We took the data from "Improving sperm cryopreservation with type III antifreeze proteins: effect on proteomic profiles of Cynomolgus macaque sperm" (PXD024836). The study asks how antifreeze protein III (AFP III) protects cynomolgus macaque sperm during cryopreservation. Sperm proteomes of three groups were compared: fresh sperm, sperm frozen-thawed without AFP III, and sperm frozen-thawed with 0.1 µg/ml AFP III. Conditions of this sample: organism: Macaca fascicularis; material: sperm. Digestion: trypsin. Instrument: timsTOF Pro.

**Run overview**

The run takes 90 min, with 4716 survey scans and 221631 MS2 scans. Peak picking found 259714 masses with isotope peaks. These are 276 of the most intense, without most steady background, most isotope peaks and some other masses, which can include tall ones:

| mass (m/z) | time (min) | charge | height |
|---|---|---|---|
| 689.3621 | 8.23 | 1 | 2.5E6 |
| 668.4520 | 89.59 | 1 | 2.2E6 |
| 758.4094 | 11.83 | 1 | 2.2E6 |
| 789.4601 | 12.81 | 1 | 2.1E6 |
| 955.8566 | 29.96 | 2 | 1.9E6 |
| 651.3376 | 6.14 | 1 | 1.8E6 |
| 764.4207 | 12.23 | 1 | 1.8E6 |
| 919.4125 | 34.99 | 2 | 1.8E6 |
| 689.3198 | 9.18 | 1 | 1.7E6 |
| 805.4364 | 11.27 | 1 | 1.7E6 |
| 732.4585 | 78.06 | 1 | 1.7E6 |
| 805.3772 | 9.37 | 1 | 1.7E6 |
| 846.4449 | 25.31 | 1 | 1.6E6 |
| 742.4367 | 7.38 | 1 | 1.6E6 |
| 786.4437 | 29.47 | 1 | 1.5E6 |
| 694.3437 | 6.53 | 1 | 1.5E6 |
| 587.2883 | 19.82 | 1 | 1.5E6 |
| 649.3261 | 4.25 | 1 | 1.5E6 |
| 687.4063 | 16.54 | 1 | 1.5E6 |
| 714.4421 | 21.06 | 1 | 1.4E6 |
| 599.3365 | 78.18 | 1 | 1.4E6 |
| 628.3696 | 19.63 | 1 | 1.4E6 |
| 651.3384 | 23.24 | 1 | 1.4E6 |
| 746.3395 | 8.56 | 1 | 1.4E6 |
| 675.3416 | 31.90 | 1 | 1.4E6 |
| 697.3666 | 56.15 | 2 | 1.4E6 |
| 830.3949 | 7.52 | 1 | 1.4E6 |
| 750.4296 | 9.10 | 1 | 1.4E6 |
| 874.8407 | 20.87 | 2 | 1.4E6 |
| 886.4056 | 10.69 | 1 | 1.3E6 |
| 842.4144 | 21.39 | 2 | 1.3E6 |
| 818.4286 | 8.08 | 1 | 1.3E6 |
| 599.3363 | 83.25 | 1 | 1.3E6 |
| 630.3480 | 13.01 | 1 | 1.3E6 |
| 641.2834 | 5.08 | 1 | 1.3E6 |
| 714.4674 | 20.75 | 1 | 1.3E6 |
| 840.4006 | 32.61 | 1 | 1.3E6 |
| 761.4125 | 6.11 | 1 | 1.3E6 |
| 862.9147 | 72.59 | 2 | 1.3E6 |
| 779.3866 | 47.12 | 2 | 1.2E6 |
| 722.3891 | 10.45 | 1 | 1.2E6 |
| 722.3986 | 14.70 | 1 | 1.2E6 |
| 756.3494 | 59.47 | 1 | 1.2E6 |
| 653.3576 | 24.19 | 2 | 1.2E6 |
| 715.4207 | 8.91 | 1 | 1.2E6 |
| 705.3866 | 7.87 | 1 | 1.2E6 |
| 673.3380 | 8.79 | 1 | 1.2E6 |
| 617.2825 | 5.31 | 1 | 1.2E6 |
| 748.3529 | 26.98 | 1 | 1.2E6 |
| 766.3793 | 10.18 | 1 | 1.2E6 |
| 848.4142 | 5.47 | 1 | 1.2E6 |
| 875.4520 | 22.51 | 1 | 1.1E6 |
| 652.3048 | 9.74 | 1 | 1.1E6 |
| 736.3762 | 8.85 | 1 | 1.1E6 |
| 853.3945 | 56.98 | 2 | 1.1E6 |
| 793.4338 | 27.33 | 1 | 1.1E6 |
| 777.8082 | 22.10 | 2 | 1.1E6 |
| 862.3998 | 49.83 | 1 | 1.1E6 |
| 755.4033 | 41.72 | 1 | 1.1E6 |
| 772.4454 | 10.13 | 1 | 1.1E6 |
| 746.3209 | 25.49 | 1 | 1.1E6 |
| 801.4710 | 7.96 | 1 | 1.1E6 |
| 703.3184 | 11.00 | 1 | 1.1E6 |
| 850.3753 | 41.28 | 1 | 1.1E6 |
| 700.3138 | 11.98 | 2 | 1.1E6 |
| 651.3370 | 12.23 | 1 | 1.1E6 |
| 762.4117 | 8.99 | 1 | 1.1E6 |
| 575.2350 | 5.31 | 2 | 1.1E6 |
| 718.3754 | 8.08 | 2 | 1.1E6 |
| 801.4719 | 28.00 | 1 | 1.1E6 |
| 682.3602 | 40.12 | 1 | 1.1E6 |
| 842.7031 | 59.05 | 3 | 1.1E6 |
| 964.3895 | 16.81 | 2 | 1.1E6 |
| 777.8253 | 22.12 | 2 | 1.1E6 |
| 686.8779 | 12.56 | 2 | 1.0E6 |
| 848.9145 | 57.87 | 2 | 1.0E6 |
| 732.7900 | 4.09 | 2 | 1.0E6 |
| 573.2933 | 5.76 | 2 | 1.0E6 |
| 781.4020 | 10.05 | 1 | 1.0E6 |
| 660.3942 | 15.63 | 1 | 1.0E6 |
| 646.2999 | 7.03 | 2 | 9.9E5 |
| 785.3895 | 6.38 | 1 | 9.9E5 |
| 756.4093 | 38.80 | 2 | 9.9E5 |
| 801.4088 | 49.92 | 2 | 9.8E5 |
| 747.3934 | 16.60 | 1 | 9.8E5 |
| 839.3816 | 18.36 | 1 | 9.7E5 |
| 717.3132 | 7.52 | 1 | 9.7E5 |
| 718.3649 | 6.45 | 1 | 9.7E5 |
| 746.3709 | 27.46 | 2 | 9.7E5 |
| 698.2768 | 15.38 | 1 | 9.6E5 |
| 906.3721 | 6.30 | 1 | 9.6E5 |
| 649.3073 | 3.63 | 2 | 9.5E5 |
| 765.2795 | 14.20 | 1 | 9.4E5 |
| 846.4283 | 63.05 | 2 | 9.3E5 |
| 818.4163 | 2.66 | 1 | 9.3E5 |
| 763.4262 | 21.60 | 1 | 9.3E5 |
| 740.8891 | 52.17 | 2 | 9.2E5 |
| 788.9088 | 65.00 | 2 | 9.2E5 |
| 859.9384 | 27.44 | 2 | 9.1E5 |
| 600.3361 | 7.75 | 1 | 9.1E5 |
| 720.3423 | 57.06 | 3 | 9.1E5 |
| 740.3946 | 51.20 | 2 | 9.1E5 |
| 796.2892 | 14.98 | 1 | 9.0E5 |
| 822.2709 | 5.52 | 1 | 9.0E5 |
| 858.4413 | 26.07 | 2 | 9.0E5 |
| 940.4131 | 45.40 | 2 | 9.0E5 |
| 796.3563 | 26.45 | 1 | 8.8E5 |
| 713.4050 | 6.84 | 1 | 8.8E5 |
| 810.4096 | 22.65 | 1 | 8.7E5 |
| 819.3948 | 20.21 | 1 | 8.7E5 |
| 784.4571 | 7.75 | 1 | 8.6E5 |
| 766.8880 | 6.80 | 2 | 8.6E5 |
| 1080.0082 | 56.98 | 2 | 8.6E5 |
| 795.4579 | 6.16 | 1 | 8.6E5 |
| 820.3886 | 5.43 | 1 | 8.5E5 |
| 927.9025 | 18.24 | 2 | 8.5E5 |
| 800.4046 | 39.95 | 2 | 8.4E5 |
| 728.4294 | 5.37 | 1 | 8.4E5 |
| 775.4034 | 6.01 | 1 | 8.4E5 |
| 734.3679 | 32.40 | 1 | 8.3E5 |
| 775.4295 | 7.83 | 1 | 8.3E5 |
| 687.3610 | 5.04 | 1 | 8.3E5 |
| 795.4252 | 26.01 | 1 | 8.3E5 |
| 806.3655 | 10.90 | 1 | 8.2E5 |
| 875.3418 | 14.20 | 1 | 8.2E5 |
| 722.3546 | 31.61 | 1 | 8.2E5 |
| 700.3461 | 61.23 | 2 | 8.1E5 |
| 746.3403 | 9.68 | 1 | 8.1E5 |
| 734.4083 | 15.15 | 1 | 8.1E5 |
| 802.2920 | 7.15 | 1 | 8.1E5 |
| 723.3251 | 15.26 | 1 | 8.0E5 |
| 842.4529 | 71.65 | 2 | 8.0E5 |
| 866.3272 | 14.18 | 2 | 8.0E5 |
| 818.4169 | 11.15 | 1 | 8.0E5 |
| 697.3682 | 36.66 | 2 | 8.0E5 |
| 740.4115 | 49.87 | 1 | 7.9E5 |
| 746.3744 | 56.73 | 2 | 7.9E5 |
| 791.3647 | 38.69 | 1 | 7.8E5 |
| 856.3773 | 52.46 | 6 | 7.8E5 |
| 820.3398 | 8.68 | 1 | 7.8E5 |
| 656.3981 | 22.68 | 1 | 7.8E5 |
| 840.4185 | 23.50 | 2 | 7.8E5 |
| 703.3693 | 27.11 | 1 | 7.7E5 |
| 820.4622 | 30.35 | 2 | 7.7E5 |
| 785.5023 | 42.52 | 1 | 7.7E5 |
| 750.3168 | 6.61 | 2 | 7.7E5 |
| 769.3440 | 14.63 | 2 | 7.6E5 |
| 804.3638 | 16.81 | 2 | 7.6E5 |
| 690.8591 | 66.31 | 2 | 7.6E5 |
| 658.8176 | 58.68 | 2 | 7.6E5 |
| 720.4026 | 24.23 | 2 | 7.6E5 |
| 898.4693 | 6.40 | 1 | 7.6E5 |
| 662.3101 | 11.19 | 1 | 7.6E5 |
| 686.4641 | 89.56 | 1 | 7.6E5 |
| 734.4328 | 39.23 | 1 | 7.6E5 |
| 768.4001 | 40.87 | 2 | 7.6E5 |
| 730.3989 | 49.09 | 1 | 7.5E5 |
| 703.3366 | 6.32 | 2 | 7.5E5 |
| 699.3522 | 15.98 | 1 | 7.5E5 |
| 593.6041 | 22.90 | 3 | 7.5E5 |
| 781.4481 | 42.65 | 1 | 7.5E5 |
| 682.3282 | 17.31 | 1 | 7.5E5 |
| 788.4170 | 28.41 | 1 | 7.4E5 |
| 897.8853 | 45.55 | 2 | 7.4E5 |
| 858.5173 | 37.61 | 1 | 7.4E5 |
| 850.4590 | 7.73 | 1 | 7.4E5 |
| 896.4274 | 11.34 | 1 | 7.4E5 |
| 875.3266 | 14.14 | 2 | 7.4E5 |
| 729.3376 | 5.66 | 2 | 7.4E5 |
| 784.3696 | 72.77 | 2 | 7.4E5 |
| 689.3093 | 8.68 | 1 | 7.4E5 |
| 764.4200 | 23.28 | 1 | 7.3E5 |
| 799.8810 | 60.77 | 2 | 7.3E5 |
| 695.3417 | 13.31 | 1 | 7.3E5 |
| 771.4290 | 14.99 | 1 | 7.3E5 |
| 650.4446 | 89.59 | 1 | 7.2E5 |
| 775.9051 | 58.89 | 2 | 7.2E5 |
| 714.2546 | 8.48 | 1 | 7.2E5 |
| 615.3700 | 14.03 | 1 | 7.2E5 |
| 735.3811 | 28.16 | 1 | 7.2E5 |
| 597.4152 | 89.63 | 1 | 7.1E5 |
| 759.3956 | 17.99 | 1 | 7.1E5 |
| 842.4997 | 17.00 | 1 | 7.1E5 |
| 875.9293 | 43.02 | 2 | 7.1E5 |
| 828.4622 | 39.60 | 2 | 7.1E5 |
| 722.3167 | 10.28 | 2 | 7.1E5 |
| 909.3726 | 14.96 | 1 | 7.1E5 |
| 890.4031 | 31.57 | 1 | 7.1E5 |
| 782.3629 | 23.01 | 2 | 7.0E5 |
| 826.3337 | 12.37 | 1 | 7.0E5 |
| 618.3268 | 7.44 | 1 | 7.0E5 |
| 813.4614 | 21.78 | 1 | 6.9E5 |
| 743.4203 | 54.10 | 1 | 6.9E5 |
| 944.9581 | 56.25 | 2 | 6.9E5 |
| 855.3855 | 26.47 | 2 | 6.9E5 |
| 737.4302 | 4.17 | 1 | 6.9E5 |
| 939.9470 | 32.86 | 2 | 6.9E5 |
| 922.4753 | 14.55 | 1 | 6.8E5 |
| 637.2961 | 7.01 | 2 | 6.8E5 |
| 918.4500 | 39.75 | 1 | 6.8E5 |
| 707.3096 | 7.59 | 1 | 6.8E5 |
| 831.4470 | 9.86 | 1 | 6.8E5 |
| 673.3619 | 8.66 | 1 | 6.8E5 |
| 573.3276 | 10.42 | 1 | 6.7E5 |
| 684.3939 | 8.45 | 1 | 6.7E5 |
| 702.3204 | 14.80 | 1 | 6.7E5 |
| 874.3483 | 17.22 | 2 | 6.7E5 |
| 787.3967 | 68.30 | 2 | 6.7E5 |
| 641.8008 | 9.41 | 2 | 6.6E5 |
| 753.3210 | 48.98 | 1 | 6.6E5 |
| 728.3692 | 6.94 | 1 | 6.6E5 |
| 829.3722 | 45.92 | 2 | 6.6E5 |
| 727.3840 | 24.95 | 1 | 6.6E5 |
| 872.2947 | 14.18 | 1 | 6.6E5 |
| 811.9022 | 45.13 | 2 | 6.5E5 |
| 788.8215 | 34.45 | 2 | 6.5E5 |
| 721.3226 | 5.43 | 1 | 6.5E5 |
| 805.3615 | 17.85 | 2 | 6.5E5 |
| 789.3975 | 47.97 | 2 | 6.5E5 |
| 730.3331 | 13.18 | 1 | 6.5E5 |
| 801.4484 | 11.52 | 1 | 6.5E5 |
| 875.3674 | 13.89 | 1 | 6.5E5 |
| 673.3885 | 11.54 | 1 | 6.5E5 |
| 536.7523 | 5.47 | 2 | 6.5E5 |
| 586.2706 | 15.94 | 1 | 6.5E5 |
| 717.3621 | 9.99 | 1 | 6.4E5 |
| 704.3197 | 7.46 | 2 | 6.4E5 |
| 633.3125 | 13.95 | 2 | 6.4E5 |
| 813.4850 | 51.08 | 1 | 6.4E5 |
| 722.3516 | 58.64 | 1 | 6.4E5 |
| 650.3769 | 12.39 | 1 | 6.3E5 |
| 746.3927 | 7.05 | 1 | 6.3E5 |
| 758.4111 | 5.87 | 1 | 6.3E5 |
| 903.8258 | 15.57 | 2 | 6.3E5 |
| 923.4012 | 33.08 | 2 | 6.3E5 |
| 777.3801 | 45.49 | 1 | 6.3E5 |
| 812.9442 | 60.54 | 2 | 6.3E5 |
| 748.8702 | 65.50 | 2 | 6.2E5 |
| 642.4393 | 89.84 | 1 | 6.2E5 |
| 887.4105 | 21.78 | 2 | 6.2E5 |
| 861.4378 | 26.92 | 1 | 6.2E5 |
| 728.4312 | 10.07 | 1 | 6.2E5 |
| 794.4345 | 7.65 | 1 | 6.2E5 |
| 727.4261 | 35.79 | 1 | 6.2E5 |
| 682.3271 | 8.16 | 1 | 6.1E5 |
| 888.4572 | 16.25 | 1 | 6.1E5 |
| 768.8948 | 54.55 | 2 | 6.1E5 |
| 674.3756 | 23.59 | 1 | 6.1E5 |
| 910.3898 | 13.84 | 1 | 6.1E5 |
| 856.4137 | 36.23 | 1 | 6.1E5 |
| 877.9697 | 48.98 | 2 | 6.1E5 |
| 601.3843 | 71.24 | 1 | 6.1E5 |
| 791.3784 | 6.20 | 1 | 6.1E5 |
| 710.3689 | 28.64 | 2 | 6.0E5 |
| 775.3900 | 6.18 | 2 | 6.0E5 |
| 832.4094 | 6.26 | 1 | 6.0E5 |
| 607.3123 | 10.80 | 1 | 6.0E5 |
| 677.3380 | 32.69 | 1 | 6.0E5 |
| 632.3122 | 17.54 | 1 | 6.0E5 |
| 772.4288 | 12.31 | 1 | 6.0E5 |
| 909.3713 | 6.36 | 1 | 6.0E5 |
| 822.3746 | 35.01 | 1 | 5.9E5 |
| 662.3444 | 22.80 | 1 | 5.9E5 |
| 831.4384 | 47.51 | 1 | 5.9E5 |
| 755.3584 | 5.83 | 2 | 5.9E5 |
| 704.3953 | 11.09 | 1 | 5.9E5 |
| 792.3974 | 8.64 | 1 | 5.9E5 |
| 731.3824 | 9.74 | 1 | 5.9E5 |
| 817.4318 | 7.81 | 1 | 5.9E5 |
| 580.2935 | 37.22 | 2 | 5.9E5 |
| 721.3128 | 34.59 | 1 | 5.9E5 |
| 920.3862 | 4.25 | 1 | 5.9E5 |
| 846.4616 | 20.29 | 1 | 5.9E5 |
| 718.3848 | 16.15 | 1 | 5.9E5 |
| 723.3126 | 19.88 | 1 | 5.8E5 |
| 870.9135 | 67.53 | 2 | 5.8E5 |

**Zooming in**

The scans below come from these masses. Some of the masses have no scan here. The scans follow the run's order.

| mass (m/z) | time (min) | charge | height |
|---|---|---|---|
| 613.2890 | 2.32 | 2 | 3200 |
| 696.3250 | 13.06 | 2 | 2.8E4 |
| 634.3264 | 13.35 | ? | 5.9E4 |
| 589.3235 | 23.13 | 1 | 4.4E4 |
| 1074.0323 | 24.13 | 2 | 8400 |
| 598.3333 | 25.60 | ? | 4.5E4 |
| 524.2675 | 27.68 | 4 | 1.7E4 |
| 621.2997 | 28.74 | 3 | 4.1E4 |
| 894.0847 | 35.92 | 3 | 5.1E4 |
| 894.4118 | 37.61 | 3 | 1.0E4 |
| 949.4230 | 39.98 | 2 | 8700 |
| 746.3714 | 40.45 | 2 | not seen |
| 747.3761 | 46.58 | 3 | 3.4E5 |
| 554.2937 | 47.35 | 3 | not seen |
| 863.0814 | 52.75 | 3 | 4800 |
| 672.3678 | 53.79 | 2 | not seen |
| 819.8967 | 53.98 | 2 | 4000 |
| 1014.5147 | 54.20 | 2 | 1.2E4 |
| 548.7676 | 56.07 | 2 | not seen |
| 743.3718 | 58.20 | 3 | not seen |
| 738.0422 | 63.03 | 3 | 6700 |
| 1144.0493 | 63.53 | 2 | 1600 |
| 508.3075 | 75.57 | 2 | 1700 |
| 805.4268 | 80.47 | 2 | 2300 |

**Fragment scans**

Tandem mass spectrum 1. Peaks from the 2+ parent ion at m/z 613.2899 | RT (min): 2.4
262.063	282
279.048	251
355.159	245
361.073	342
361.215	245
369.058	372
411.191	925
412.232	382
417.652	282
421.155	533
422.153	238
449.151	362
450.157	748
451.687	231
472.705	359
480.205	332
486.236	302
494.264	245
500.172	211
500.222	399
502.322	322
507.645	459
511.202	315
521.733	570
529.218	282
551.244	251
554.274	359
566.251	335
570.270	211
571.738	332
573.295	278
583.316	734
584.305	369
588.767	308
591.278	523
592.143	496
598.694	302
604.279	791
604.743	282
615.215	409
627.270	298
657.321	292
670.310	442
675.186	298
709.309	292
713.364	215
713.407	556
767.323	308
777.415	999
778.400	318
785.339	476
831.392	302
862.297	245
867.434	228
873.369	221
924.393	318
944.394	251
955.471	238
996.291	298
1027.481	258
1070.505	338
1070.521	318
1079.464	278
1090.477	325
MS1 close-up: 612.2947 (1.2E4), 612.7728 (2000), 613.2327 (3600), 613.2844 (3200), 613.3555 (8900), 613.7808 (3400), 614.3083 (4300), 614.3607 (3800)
First choice: KGPASDTASPTGH [65%]
Fragment annotation: 411.191 y4, 551.244 y6-H2O, 604.279 p-H2O++, 657.321 b7, 670.310 y7, 767.323 y8-H2O, 785.339 y8, 1070.505 b12, 1079.464 y12-H2O

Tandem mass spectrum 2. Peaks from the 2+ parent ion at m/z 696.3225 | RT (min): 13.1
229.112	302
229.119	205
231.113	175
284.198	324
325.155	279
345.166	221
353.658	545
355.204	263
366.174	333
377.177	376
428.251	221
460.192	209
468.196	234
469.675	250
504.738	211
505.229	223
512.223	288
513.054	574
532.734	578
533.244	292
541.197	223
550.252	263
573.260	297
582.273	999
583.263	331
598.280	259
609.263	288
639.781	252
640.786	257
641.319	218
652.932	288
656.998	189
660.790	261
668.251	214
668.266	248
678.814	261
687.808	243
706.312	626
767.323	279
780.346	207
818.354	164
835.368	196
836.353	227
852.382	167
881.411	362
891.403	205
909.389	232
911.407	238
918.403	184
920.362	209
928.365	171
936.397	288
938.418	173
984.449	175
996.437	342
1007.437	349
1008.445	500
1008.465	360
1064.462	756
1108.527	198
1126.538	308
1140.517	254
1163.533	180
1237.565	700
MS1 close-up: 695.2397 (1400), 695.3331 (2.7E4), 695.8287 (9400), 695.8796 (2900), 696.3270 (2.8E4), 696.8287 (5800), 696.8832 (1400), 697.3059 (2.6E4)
First choice: LDVGATEGHDLQH [99%]
Fragment annotation: 229.119 b2, 353.658 y6++, 366.174 int. HDL, 460.192 y8-NH3++, 532.734 y10++, 573.260 y11-H2O++, 582.273 y11++, 639.781 y12++, 687.808 p-NH3++, 706.312 y6, 818.354 y7-NH3, 835.368 y7, 918.403 y8-H2O, 936.397 y8, 1007.437 y9, 1064.462 y10, 1108.527 b11, 1163.533 y11

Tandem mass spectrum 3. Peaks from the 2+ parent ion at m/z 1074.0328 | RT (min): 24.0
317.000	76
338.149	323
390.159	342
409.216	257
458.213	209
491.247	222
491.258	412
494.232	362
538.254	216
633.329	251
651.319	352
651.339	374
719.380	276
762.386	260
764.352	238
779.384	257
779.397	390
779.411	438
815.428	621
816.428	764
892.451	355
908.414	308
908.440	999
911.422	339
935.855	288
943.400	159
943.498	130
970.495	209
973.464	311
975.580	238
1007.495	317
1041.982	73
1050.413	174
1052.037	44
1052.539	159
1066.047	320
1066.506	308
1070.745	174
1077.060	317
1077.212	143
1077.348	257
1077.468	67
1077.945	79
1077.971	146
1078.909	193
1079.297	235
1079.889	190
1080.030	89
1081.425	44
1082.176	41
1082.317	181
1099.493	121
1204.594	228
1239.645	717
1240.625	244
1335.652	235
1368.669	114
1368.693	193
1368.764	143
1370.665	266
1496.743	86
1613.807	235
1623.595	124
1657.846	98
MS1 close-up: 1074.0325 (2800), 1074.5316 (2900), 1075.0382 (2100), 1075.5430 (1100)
First choice: (ac)-SHAVTIQEPQAQPQVSQTR [99%]
Fragment annotation: 338.149 b3, 409.216 int. HAVT, 491.258 y4, 538.254 b5, 633.329 b6-H2O, 651.339 b6, 762.386 b7-NH3, 779.384 b14++, 779.411 b7, 815.428 y7, 908.440 b8, 943.498 y8, 1204.594 b11, 1239.645 y11, 1368.693 y12, 1496.743 y13

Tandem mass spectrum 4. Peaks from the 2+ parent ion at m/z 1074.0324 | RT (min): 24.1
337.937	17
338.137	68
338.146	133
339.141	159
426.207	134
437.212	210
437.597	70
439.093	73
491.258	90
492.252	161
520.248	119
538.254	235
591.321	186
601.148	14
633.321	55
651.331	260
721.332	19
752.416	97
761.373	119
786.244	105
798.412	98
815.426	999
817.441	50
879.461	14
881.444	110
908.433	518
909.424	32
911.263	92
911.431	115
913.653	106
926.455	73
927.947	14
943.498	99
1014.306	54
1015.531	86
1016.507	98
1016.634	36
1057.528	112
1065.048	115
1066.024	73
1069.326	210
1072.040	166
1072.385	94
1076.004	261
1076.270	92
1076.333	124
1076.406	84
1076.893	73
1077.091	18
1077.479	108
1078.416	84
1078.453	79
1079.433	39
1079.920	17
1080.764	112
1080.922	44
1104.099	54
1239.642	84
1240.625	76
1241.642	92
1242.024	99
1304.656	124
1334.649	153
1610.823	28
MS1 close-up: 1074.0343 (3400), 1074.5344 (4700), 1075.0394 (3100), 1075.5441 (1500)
Same precursor as scan 3 and at about the same time. Recurring here: that scan's b3, b5, b8, y4, y7, y8 and y11.
First choice: (ac)-SHAVTIQEPQAQPQVSQTR [90%]
Fragment annotation: 338.146 b3, 437.212 b4, 491.258 y4, 520.248 b5-H2O, 538.254 b5, 798.412 y7-NH3, 815.426 y7, 908.433 b8, 926.455 y8-NH3, 927.947 b17-NH3++, 943.498 y8, 1065.048 p-H2O++, 1239.642 y11

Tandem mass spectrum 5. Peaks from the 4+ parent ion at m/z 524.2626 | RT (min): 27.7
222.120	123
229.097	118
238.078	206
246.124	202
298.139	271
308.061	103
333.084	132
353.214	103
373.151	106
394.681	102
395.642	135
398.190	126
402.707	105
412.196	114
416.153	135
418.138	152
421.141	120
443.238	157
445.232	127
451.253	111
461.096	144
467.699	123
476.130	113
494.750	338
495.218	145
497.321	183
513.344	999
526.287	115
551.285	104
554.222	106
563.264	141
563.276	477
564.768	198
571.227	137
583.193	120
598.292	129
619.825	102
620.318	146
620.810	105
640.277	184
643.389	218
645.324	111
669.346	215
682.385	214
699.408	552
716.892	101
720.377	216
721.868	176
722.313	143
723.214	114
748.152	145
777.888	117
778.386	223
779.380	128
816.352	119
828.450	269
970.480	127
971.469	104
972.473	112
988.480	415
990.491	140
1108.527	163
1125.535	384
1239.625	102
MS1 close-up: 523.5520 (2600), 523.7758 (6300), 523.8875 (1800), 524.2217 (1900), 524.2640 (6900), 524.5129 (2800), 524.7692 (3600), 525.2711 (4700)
First choice: C(cam)IVAPDTVIHC(cam)EGEPIKR [90%]
Fragment annotation: 246.124 a2, 513.344 y4, 563.276 y9++, 669.346 y11++, 682.385 y6-NH3, 699.408 y6, 828.450 y7, 988.480 y8, 1125.535 y9

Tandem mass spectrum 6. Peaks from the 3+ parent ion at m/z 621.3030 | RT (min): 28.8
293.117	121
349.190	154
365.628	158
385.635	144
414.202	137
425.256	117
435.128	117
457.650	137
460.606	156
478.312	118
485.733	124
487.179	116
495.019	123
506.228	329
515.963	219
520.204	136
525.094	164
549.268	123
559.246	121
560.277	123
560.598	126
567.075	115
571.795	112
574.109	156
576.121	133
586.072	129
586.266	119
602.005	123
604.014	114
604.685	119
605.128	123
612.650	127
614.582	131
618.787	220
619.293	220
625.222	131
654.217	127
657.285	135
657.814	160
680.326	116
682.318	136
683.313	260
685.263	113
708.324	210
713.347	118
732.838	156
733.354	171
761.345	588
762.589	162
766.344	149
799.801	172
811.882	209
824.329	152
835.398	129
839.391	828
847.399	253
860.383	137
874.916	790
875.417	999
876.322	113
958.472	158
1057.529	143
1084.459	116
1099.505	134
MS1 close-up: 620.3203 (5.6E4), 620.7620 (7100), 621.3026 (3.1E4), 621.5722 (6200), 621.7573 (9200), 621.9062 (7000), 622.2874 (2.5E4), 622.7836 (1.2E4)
First choice: LAGVGVEHEHLVDC(cam)AQK [99%]
Fragment annotation: 485.733 y8++, 506.228 y4, 571.795 b11++, 618.787 y10++, 619.293 y10++ isotope, 683.313 y11++, 732.838 y12++, 761.345 y13++, 839.391 y15++, 874.916 y16++, 875.417 y16++ isotope, 1099.505 y9

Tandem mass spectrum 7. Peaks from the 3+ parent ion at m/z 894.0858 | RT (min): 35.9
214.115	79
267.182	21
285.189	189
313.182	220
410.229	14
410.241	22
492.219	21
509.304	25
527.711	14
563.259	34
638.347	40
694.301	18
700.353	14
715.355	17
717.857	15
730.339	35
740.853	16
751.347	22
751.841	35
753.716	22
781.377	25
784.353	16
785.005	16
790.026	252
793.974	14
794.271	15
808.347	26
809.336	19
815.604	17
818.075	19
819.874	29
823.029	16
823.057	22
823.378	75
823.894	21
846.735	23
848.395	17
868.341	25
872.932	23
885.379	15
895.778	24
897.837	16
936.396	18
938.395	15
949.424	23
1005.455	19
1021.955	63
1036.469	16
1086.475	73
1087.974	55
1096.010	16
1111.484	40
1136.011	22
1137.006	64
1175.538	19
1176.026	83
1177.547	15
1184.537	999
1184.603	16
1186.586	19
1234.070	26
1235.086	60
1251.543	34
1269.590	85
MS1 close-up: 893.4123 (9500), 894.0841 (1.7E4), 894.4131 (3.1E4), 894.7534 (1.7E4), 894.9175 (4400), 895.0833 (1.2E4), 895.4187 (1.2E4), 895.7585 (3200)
First choice: AAAVPVEFQEHHLSEVQNMASEEK [99%]
Fragment annotation: 214.115 b3, 285.189 a4, 313.182 b4, 410.241 b5, 492.219 y4, 509.304 b6, 563.259 y5, 638.347 b7, 694.301 y6, 715.355 b13++, 730.339 int. PVEFQE, 751.347 y13++, 808.347 y7, 819.874 y14++, 872.932 b16++, 936.396 y8, 1021.955 y17++, 1086.475 y18++, 1136.011 y19++, 1175.538 y20-H2O++, 1176.026 y20-NH3++, 1184.537 y20++, 1234.070 y21++, 1251.543 y11, 1269.590 y22++

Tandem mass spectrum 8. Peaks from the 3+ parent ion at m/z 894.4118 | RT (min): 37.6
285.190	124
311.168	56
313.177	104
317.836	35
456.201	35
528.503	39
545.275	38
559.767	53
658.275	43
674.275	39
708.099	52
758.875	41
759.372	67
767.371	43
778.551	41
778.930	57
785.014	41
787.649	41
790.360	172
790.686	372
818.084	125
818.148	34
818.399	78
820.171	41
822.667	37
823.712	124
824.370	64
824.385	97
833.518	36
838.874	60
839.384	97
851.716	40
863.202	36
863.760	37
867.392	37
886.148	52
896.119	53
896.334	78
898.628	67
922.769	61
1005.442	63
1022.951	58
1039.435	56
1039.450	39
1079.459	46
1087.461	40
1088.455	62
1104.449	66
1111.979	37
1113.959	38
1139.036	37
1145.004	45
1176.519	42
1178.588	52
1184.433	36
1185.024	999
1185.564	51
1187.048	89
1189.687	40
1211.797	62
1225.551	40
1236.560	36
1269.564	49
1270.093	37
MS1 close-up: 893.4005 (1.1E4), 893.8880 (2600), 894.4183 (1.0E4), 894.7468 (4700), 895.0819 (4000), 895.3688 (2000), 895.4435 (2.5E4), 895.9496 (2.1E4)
First choice: none found

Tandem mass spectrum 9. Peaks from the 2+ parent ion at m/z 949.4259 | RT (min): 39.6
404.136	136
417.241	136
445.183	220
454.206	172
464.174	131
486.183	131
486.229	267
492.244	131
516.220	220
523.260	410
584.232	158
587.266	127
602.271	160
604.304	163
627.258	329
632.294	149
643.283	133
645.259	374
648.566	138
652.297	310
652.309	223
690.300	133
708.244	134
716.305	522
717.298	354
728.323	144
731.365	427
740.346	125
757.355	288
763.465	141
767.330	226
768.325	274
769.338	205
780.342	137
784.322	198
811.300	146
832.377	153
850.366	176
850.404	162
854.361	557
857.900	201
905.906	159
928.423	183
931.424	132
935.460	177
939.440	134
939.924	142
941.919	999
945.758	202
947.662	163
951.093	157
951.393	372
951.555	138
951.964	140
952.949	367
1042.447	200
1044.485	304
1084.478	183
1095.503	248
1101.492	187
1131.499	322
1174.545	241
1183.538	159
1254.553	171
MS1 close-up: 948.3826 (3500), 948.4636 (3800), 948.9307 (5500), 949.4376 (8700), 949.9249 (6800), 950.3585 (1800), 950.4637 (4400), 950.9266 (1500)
First choice: SLEDAEASLQSDPTFC(cam)K [90%]
Fragment annotation: 445.183 b4, 454.206 y3, 516.220 b5, 627.258 b6-H2O, 645.259 b6, 652.309 y5, 716.305 b7, 767.330 y6, 854.361 y7, 905.906 y16++, 1044.485 b10, 1095.503 y9, 1131.499 b11

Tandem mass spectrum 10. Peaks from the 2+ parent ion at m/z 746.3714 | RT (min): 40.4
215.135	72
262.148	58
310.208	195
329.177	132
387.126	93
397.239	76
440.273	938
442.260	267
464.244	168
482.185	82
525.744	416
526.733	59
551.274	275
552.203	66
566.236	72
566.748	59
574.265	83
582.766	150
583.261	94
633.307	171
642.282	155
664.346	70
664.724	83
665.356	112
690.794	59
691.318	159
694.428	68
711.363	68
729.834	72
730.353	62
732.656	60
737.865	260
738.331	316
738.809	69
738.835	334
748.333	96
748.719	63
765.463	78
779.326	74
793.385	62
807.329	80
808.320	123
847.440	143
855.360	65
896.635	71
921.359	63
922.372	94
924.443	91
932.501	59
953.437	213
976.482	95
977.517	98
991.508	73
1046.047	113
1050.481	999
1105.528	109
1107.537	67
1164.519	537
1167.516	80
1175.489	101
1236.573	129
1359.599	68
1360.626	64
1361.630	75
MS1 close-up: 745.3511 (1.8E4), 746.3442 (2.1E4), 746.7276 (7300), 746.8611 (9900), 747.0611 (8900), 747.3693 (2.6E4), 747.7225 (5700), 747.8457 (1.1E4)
First choice: LTINPC(cam)EISGYPK [99%]
Fragment annotation: 215.135 b2, 310.208 b3-H2O, 329.177 int. TIN, 387.126 int. PC(cam)E, 442.260 b4, 464.244 y4, 525.744 y9++, 551.274 y5, 582.766 y10++, 737.865 p-NH3++, 924.443 b8-NH3, 953.437 y8, 1050.481 y9, 1164.519 y10, 1360.626 y12-H2O, 1361.630 y12-NH3

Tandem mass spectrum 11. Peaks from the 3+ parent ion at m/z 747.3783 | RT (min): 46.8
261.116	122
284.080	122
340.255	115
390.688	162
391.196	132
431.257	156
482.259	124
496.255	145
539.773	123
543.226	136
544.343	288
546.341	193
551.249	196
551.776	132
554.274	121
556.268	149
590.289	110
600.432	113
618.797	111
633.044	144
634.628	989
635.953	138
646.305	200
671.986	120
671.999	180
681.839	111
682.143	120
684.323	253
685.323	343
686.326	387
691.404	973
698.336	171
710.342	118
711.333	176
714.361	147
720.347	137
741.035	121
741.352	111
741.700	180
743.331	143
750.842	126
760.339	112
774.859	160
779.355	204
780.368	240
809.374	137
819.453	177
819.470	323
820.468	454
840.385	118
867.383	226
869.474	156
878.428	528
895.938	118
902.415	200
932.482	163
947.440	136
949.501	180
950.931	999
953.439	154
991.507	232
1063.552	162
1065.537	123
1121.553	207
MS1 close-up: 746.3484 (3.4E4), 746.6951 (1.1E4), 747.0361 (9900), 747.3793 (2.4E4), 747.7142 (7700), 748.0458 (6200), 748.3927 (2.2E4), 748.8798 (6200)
First choice: ILLPADVM(ox)PYPPHPPC(cam)PPGR [90%]
Fragment annotation: 340.255 b3, 390.688 y7++, 556.268 y10++, 671.986 y18+++, 686.326 y12++, 741.700 p-NH3+++, 780.368 y7, 809.374 y14++, 869.474 b8, 902.415 y16++, 950.931 y17++

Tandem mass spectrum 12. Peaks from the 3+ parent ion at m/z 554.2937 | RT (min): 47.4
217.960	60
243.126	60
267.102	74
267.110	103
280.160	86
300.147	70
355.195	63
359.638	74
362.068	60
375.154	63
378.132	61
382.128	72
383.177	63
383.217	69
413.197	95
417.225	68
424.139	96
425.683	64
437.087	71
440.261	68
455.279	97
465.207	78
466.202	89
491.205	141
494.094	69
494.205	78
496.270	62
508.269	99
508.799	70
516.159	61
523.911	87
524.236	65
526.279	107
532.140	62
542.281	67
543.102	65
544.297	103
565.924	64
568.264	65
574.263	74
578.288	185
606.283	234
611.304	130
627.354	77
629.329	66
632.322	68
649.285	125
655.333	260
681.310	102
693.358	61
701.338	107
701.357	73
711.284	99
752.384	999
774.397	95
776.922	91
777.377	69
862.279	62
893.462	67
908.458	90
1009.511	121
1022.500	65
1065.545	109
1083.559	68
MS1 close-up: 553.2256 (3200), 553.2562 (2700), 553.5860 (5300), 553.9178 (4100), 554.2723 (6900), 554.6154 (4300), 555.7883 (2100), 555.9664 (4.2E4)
First choice: IDLVHDTVEHELIK [70%]
Fragment annotation: 542.281 y9++, 693.358 b6, 701.338 b12++, 774.397 y13++, 893.462 b8, 1022.500 b9, 1065.545 y9-H2O, 1083.559 y9

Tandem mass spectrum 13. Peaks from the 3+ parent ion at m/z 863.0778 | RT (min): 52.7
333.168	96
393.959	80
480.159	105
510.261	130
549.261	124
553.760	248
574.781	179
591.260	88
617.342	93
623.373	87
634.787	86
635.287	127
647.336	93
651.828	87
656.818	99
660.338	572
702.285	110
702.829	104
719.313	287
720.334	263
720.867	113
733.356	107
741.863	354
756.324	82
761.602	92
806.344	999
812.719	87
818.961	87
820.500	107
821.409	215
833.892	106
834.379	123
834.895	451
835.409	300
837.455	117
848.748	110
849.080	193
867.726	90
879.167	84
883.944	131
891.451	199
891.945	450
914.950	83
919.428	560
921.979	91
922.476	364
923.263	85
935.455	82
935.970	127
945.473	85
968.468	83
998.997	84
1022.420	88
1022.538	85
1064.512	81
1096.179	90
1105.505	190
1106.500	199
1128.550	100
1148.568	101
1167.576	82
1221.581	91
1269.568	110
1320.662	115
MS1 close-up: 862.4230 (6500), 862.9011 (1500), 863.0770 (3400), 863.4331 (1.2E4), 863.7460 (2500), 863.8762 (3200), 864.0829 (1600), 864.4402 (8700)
First choice: GPISGHPYLPEK(carb)YWLSQEEADK [40%]
Fragment annotation: 333.168 y3, 510.261 b10++, 574.781 b11++, 591.260 y5, 634.787 y10++, 635.287 y10++ isotope, 651.828 b12-NH3++, 660.338 b12++, 702.285 y6-NH3, 719.313 y6, 720.334 y11++, 733.356 b13-NH3++, 741.863 b13++, 806.344 y7, 834.895 b14++, 891.451 b15++, 919.428 y8, 922.476 b9, 998.997 b17++, 1105.505 y9, 1106.500 y9 isotope, 1148.568 b11

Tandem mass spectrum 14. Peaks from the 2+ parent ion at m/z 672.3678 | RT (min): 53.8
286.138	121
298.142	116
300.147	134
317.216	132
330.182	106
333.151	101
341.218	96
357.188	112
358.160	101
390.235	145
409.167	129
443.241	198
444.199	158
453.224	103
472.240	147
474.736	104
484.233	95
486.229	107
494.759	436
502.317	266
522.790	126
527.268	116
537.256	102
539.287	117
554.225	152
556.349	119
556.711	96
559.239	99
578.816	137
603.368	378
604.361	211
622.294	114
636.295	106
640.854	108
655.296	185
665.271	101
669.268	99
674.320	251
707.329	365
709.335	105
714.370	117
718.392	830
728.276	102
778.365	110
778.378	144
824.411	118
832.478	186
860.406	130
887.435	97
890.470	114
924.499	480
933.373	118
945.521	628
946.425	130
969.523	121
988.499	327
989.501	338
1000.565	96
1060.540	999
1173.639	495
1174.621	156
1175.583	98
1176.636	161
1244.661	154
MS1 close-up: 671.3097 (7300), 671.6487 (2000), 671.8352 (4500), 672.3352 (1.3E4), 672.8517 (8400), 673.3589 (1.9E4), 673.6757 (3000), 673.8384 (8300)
First choice: VAIDNLDTILEK [99%]
Fragment annotation: 502.317 y4, 578.816 y10-NH3++, 603.368 y5, 718.392 y6, 824.411 b8-H2O, 945.521 y8, 1060.540 y9, 1173.639 y10, 1244.661 y11

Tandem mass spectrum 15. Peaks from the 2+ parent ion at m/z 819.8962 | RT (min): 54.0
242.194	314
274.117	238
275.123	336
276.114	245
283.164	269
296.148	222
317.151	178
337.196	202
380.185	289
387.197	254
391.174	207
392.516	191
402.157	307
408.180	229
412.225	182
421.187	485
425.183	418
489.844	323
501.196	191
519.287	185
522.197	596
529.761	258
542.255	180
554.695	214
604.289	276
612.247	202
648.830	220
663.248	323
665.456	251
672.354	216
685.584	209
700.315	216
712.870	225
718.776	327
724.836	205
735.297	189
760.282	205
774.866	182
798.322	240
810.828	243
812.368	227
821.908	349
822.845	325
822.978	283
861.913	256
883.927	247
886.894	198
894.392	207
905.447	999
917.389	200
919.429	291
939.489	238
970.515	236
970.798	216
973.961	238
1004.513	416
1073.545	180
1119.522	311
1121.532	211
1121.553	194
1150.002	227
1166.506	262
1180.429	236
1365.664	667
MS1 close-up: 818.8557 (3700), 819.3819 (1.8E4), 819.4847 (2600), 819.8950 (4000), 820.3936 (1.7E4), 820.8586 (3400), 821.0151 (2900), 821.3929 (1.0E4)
First choice: IC(cam)FVDVSTLNVEDK [85%]
Fragment annotation: 274.117 b2, 391.174 y3, 421.187 b3, 604.289 y5, 905.447 y8, 1004.513 y9, 1119.522 y10, 1365.664 y12

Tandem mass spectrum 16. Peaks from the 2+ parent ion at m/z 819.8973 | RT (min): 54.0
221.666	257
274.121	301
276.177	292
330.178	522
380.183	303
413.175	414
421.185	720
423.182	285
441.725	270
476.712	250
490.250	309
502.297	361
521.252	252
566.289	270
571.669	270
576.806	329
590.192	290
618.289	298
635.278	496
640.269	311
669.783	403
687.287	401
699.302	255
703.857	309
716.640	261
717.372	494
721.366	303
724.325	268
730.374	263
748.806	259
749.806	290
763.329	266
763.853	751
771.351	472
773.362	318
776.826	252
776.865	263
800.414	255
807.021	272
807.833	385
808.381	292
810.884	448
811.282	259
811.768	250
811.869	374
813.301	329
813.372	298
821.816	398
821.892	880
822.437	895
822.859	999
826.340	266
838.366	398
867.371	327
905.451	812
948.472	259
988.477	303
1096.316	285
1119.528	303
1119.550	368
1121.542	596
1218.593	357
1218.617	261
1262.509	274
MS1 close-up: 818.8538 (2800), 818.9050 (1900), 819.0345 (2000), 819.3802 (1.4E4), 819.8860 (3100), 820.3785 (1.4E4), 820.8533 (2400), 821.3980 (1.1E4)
Same precursor as scan 15 and at about the same time. Recurring here: scan 15's b2, b3 and y8.
First choice: IC(cam)FVDVSTLNVEDK [99%]
Fragment annotation: 274.121 b2, 421.185 b3, 490.250 y4, 635.278 b5, 717.372 y6, 800.414 y7-H2O, 810.884 p-H2O++, 905.451 y8, 1119.550 y10, 1218.617 y11

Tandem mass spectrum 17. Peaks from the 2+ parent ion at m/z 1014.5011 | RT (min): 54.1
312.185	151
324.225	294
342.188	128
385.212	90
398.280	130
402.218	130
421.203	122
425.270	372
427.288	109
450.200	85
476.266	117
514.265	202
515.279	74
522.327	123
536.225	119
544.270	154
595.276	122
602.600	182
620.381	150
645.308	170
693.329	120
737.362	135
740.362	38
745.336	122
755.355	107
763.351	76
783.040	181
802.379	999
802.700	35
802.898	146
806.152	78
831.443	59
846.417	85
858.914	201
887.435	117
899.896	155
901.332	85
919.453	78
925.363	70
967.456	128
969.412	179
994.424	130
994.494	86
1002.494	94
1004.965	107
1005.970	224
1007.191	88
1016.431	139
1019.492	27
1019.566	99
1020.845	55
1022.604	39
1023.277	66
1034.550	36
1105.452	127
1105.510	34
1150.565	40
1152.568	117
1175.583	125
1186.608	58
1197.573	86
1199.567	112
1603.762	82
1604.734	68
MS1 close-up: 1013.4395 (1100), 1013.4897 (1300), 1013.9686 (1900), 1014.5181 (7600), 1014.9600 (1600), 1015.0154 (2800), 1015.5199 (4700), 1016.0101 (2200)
First choice: TPLLPPPDYPQTMTSEIK [90%]
Fragment annotation: 312.185 b3, 324.225 int. PLL, 425.270 b4, 476.266 y4, 522.327 b5, 745.336 y13-NH3++, 802.379 y14++, 831.443 b8, 858.914 y15++, 919.453 y8-H2O, 994.494 b9, 1197.573 y10, 1603.762 y14

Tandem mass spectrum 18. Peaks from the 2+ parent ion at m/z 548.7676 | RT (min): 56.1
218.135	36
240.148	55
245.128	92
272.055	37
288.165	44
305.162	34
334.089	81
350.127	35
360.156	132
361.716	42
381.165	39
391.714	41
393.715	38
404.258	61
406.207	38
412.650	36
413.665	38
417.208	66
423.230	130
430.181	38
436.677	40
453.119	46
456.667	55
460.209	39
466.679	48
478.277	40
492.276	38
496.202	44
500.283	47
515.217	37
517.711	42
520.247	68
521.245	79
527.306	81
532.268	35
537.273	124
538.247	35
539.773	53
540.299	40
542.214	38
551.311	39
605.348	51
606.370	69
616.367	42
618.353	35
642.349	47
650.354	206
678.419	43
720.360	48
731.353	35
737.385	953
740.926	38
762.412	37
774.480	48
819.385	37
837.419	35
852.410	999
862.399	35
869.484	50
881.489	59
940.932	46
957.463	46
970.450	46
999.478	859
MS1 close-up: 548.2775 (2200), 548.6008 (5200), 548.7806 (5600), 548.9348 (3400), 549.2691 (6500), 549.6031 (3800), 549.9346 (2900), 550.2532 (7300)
First choice: PFDSLNTFR [99%]
Fragment annotation: 245.128 b2, 406.207 y3-NH3, 423.230 y3, 520.247 y4-NH3, 537.273 y4, 650.354 y5, 720.360 y6-NH3, 737.385 y6, 852.410 y7, 999.478 y8

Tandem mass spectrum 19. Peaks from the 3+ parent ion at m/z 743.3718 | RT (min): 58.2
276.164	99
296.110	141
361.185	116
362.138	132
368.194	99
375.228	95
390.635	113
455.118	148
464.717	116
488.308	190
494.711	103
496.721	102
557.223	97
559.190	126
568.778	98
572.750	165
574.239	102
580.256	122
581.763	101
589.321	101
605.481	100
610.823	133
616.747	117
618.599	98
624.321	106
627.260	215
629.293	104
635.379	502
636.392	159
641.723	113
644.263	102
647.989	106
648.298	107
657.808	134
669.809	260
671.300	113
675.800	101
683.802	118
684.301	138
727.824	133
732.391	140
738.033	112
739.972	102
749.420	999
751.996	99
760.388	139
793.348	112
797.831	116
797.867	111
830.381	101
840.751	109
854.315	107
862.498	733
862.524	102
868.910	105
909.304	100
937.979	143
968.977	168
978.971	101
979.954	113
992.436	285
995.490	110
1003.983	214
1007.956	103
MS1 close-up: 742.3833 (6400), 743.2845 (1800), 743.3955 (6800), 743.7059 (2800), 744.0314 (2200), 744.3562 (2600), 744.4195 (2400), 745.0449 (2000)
First choice: YKPEM(ox)QAQC(cam)TLINFLVTR [99%]
Fragment annotation: 276.164 y2, 375.228 y3, 488.308 y4, 496.721 b8++, 627.260 b10++, 635.379 y5, 683.802 b11++, 684.301 b11++ isotope, 732.391 y6-NH3, 749.420 y6, 793.348 b6, 862.498 y7, 968.977 y16++, 992.436 b8

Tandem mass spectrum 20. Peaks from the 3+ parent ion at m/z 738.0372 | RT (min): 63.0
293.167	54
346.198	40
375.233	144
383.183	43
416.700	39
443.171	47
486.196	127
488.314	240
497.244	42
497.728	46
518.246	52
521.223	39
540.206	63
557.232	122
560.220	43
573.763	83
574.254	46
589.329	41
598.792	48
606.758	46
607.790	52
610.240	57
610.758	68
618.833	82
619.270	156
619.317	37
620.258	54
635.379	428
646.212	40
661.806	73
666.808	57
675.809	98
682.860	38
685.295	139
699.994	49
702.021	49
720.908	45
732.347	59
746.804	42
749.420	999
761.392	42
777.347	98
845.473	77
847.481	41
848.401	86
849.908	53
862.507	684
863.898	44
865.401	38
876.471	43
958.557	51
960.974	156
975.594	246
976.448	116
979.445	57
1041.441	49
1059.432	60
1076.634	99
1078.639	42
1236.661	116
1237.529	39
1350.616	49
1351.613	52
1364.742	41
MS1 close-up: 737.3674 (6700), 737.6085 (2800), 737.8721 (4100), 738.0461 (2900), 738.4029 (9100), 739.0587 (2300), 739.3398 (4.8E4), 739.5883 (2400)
Relative to scan 19, the neutral mass is about 16.00 Da lighter. Shared peaks include scan 19's y3, y4, y5, y6 and y7. Moved by the same mass, divided by the ion's charge: scan 19's b6 to 777.347, b8 to 976.448, b10++ to 619.270, b11++ to 675.809, y16++ to 960.974.
First choice: YKPEMQAQC(cam)TLINFLVTR [99%]
Fragment annotation: 375.233 y3, 486.196 int. PEMQ, 488.314 y4, 518.246 b4, 557.232 int. PEMQA, 560.220 b9-NH3++, 610.758 b10-NH3++, 618.833 y10++, 619.270 b10++, 635.379 y5, 666.808 b11-H2O++, 675.809 b11++, 682.860 y11++, 685.295 int. PEMQAQ, 732.347 b12++, 749.420 y6, 777.347 b6, 845.473 y7-NH3, 848.401 b7, 862.507 y7, 958.557 y8-NH3, 960.974 y16++, 975.594 y8, 976.448 b8, 1076.634 y9, 1236.661 y10, 1237.529 b10, 1350.616 b11, 1351.613 b11 isotope, 1364.742 y11

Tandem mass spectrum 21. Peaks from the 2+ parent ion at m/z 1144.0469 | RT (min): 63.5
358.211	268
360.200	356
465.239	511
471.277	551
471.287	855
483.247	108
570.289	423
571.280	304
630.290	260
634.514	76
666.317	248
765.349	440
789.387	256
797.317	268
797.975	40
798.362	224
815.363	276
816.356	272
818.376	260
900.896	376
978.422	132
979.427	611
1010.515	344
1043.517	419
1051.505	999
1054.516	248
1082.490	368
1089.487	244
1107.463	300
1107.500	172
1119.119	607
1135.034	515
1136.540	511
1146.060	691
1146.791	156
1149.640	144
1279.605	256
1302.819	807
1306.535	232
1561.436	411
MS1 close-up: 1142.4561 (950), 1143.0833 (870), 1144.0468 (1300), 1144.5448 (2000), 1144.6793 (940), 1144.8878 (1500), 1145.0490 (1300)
First choice: GQPSISGGMYEAVNYYVLNPK [90%]
Fragment annotation: 465.239 b5-H2O, 471.287 y4, 483.247 b5, 570.289 b6, 666.317 b8-H2O, 815.363 b9, 978.422 b10, 1010.515 y8, 1051.505 y19++, 1107.463 b11, 1135.034 p-H2O++

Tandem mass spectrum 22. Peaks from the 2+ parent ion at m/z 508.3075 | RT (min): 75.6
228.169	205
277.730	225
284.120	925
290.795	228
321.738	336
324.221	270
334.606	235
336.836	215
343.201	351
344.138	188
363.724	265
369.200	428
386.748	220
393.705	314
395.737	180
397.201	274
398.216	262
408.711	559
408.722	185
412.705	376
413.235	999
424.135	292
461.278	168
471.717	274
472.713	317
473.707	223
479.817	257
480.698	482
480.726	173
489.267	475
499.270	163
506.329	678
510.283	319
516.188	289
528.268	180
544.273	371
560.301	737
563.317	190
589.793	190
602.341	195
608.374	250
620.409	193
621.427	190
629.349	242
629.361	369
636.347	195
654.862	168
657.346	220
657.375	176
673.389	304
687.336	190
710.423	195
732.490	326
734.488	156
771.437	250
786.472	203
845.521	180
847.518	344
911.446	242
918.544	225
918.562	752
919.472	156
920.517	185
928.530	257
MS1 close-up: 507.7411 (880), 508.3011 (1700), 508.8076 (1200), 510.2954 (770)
First choice: PADIIFIVK [98%]
Fragment annotation: 228.169 y2-H2O, 284.120 b3, 397.201 b4, 506.329 y4, 510.283 b5, 629.361 a6, 657.346 b6, 732.490 y6, 847.518 y7, 918.562 y8

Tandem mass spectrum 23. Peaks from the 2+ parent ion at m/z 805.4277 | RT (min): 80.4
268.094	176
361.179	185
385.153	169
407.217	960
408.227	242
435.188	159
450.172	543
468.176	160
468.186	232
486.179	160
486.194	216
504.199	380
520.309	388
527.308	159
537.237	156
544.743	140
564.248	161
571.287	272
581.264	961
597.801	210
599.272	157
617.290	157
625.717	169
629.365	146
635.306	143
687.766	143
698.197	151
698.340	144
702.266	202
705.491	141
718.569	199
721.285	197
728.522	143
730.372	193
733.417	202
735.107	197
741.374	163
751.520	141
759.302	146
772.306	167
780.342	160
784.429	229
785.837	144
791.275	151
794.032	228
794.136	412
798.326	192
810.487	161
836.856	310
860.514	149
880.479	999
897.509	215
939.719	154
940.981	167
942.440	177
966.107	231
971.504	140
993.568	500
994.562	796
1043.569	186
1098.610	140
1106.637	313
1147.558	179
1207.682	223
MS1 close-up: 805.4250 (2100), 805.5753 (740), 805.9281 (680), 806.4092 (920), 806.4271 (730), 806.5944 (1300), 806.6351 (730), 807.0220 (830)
First choice: EWSTILFNVLPYK [90%]
Fragment annotation: 385.153 b3-H2O, 486.194 b4-H2O, 504.199 b4, 520.309 y4, 599.272 b5-H2O, 617.290 b5, 730.372 b6, 733.417 y6, 880.479 y7, 993.568 y8, 1106.637 y9, 1207.682 y10

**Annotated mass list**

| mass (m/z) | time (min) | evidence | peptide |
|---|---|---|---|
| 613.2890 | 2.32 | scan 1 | KGPASDTASPTGH (uncertain) |
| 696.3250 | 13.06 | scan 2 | LDVGATEGHDLQH |
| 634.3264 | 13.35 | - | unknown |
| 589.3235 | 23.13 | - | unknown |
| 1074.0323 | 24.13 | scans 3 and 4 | (ac)-SHAVTIQEPQAQPQVSQTR |
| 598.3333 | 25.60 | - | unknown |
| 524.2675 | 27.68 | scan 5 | C(cam)IVAPDTVIHC(cam)EGEPIKR |
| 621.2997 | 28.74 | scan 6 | LAGVGVEHEHLVDC(cam)AQK |
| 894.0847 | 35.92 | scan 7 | AAAVPVEFQEHHLSEVQNMASEEK |
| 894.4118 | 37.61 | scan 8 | unknown |
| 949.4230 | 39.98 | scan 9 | SLEDAEASLQSDPTFC(cam)K |
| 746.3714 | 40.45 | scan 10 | LTINPC(cam)EISGYPK |
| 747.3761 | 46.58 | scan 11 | ILLPADVM(ox)PYPPHPPC(cam)PPGR |
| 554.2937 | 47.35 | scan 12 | IDLVHDTVEHELIK (uncertain) |
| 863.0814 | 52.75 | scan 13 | GPISGHPYLPEK(carb)YWLSQEEADK (only a guess) |
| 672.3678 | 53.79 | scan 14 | VAIDNLDTILEK |
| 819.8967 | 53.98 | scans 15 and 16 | IC(cam)FVDVSTLNVEDK |
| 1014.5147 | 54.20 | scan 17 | TPLLPPPDYPQTMTSEIK |
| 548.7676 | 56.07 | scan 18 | PFDSLNTFR |
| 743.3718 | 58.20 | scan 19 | YKPEM(ox)QAQC(cam)TLINFLVTR |
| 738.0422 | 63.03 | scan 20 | YKPEMQAQC(cam)TLINFLVTR |
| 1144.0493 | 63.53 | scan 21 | GQPSISGGMYEAVNYYVLNPK |
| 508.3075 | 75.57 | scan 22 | PADIIFIVK |
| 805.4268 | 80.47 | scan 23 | EWSTILFNVLPYK |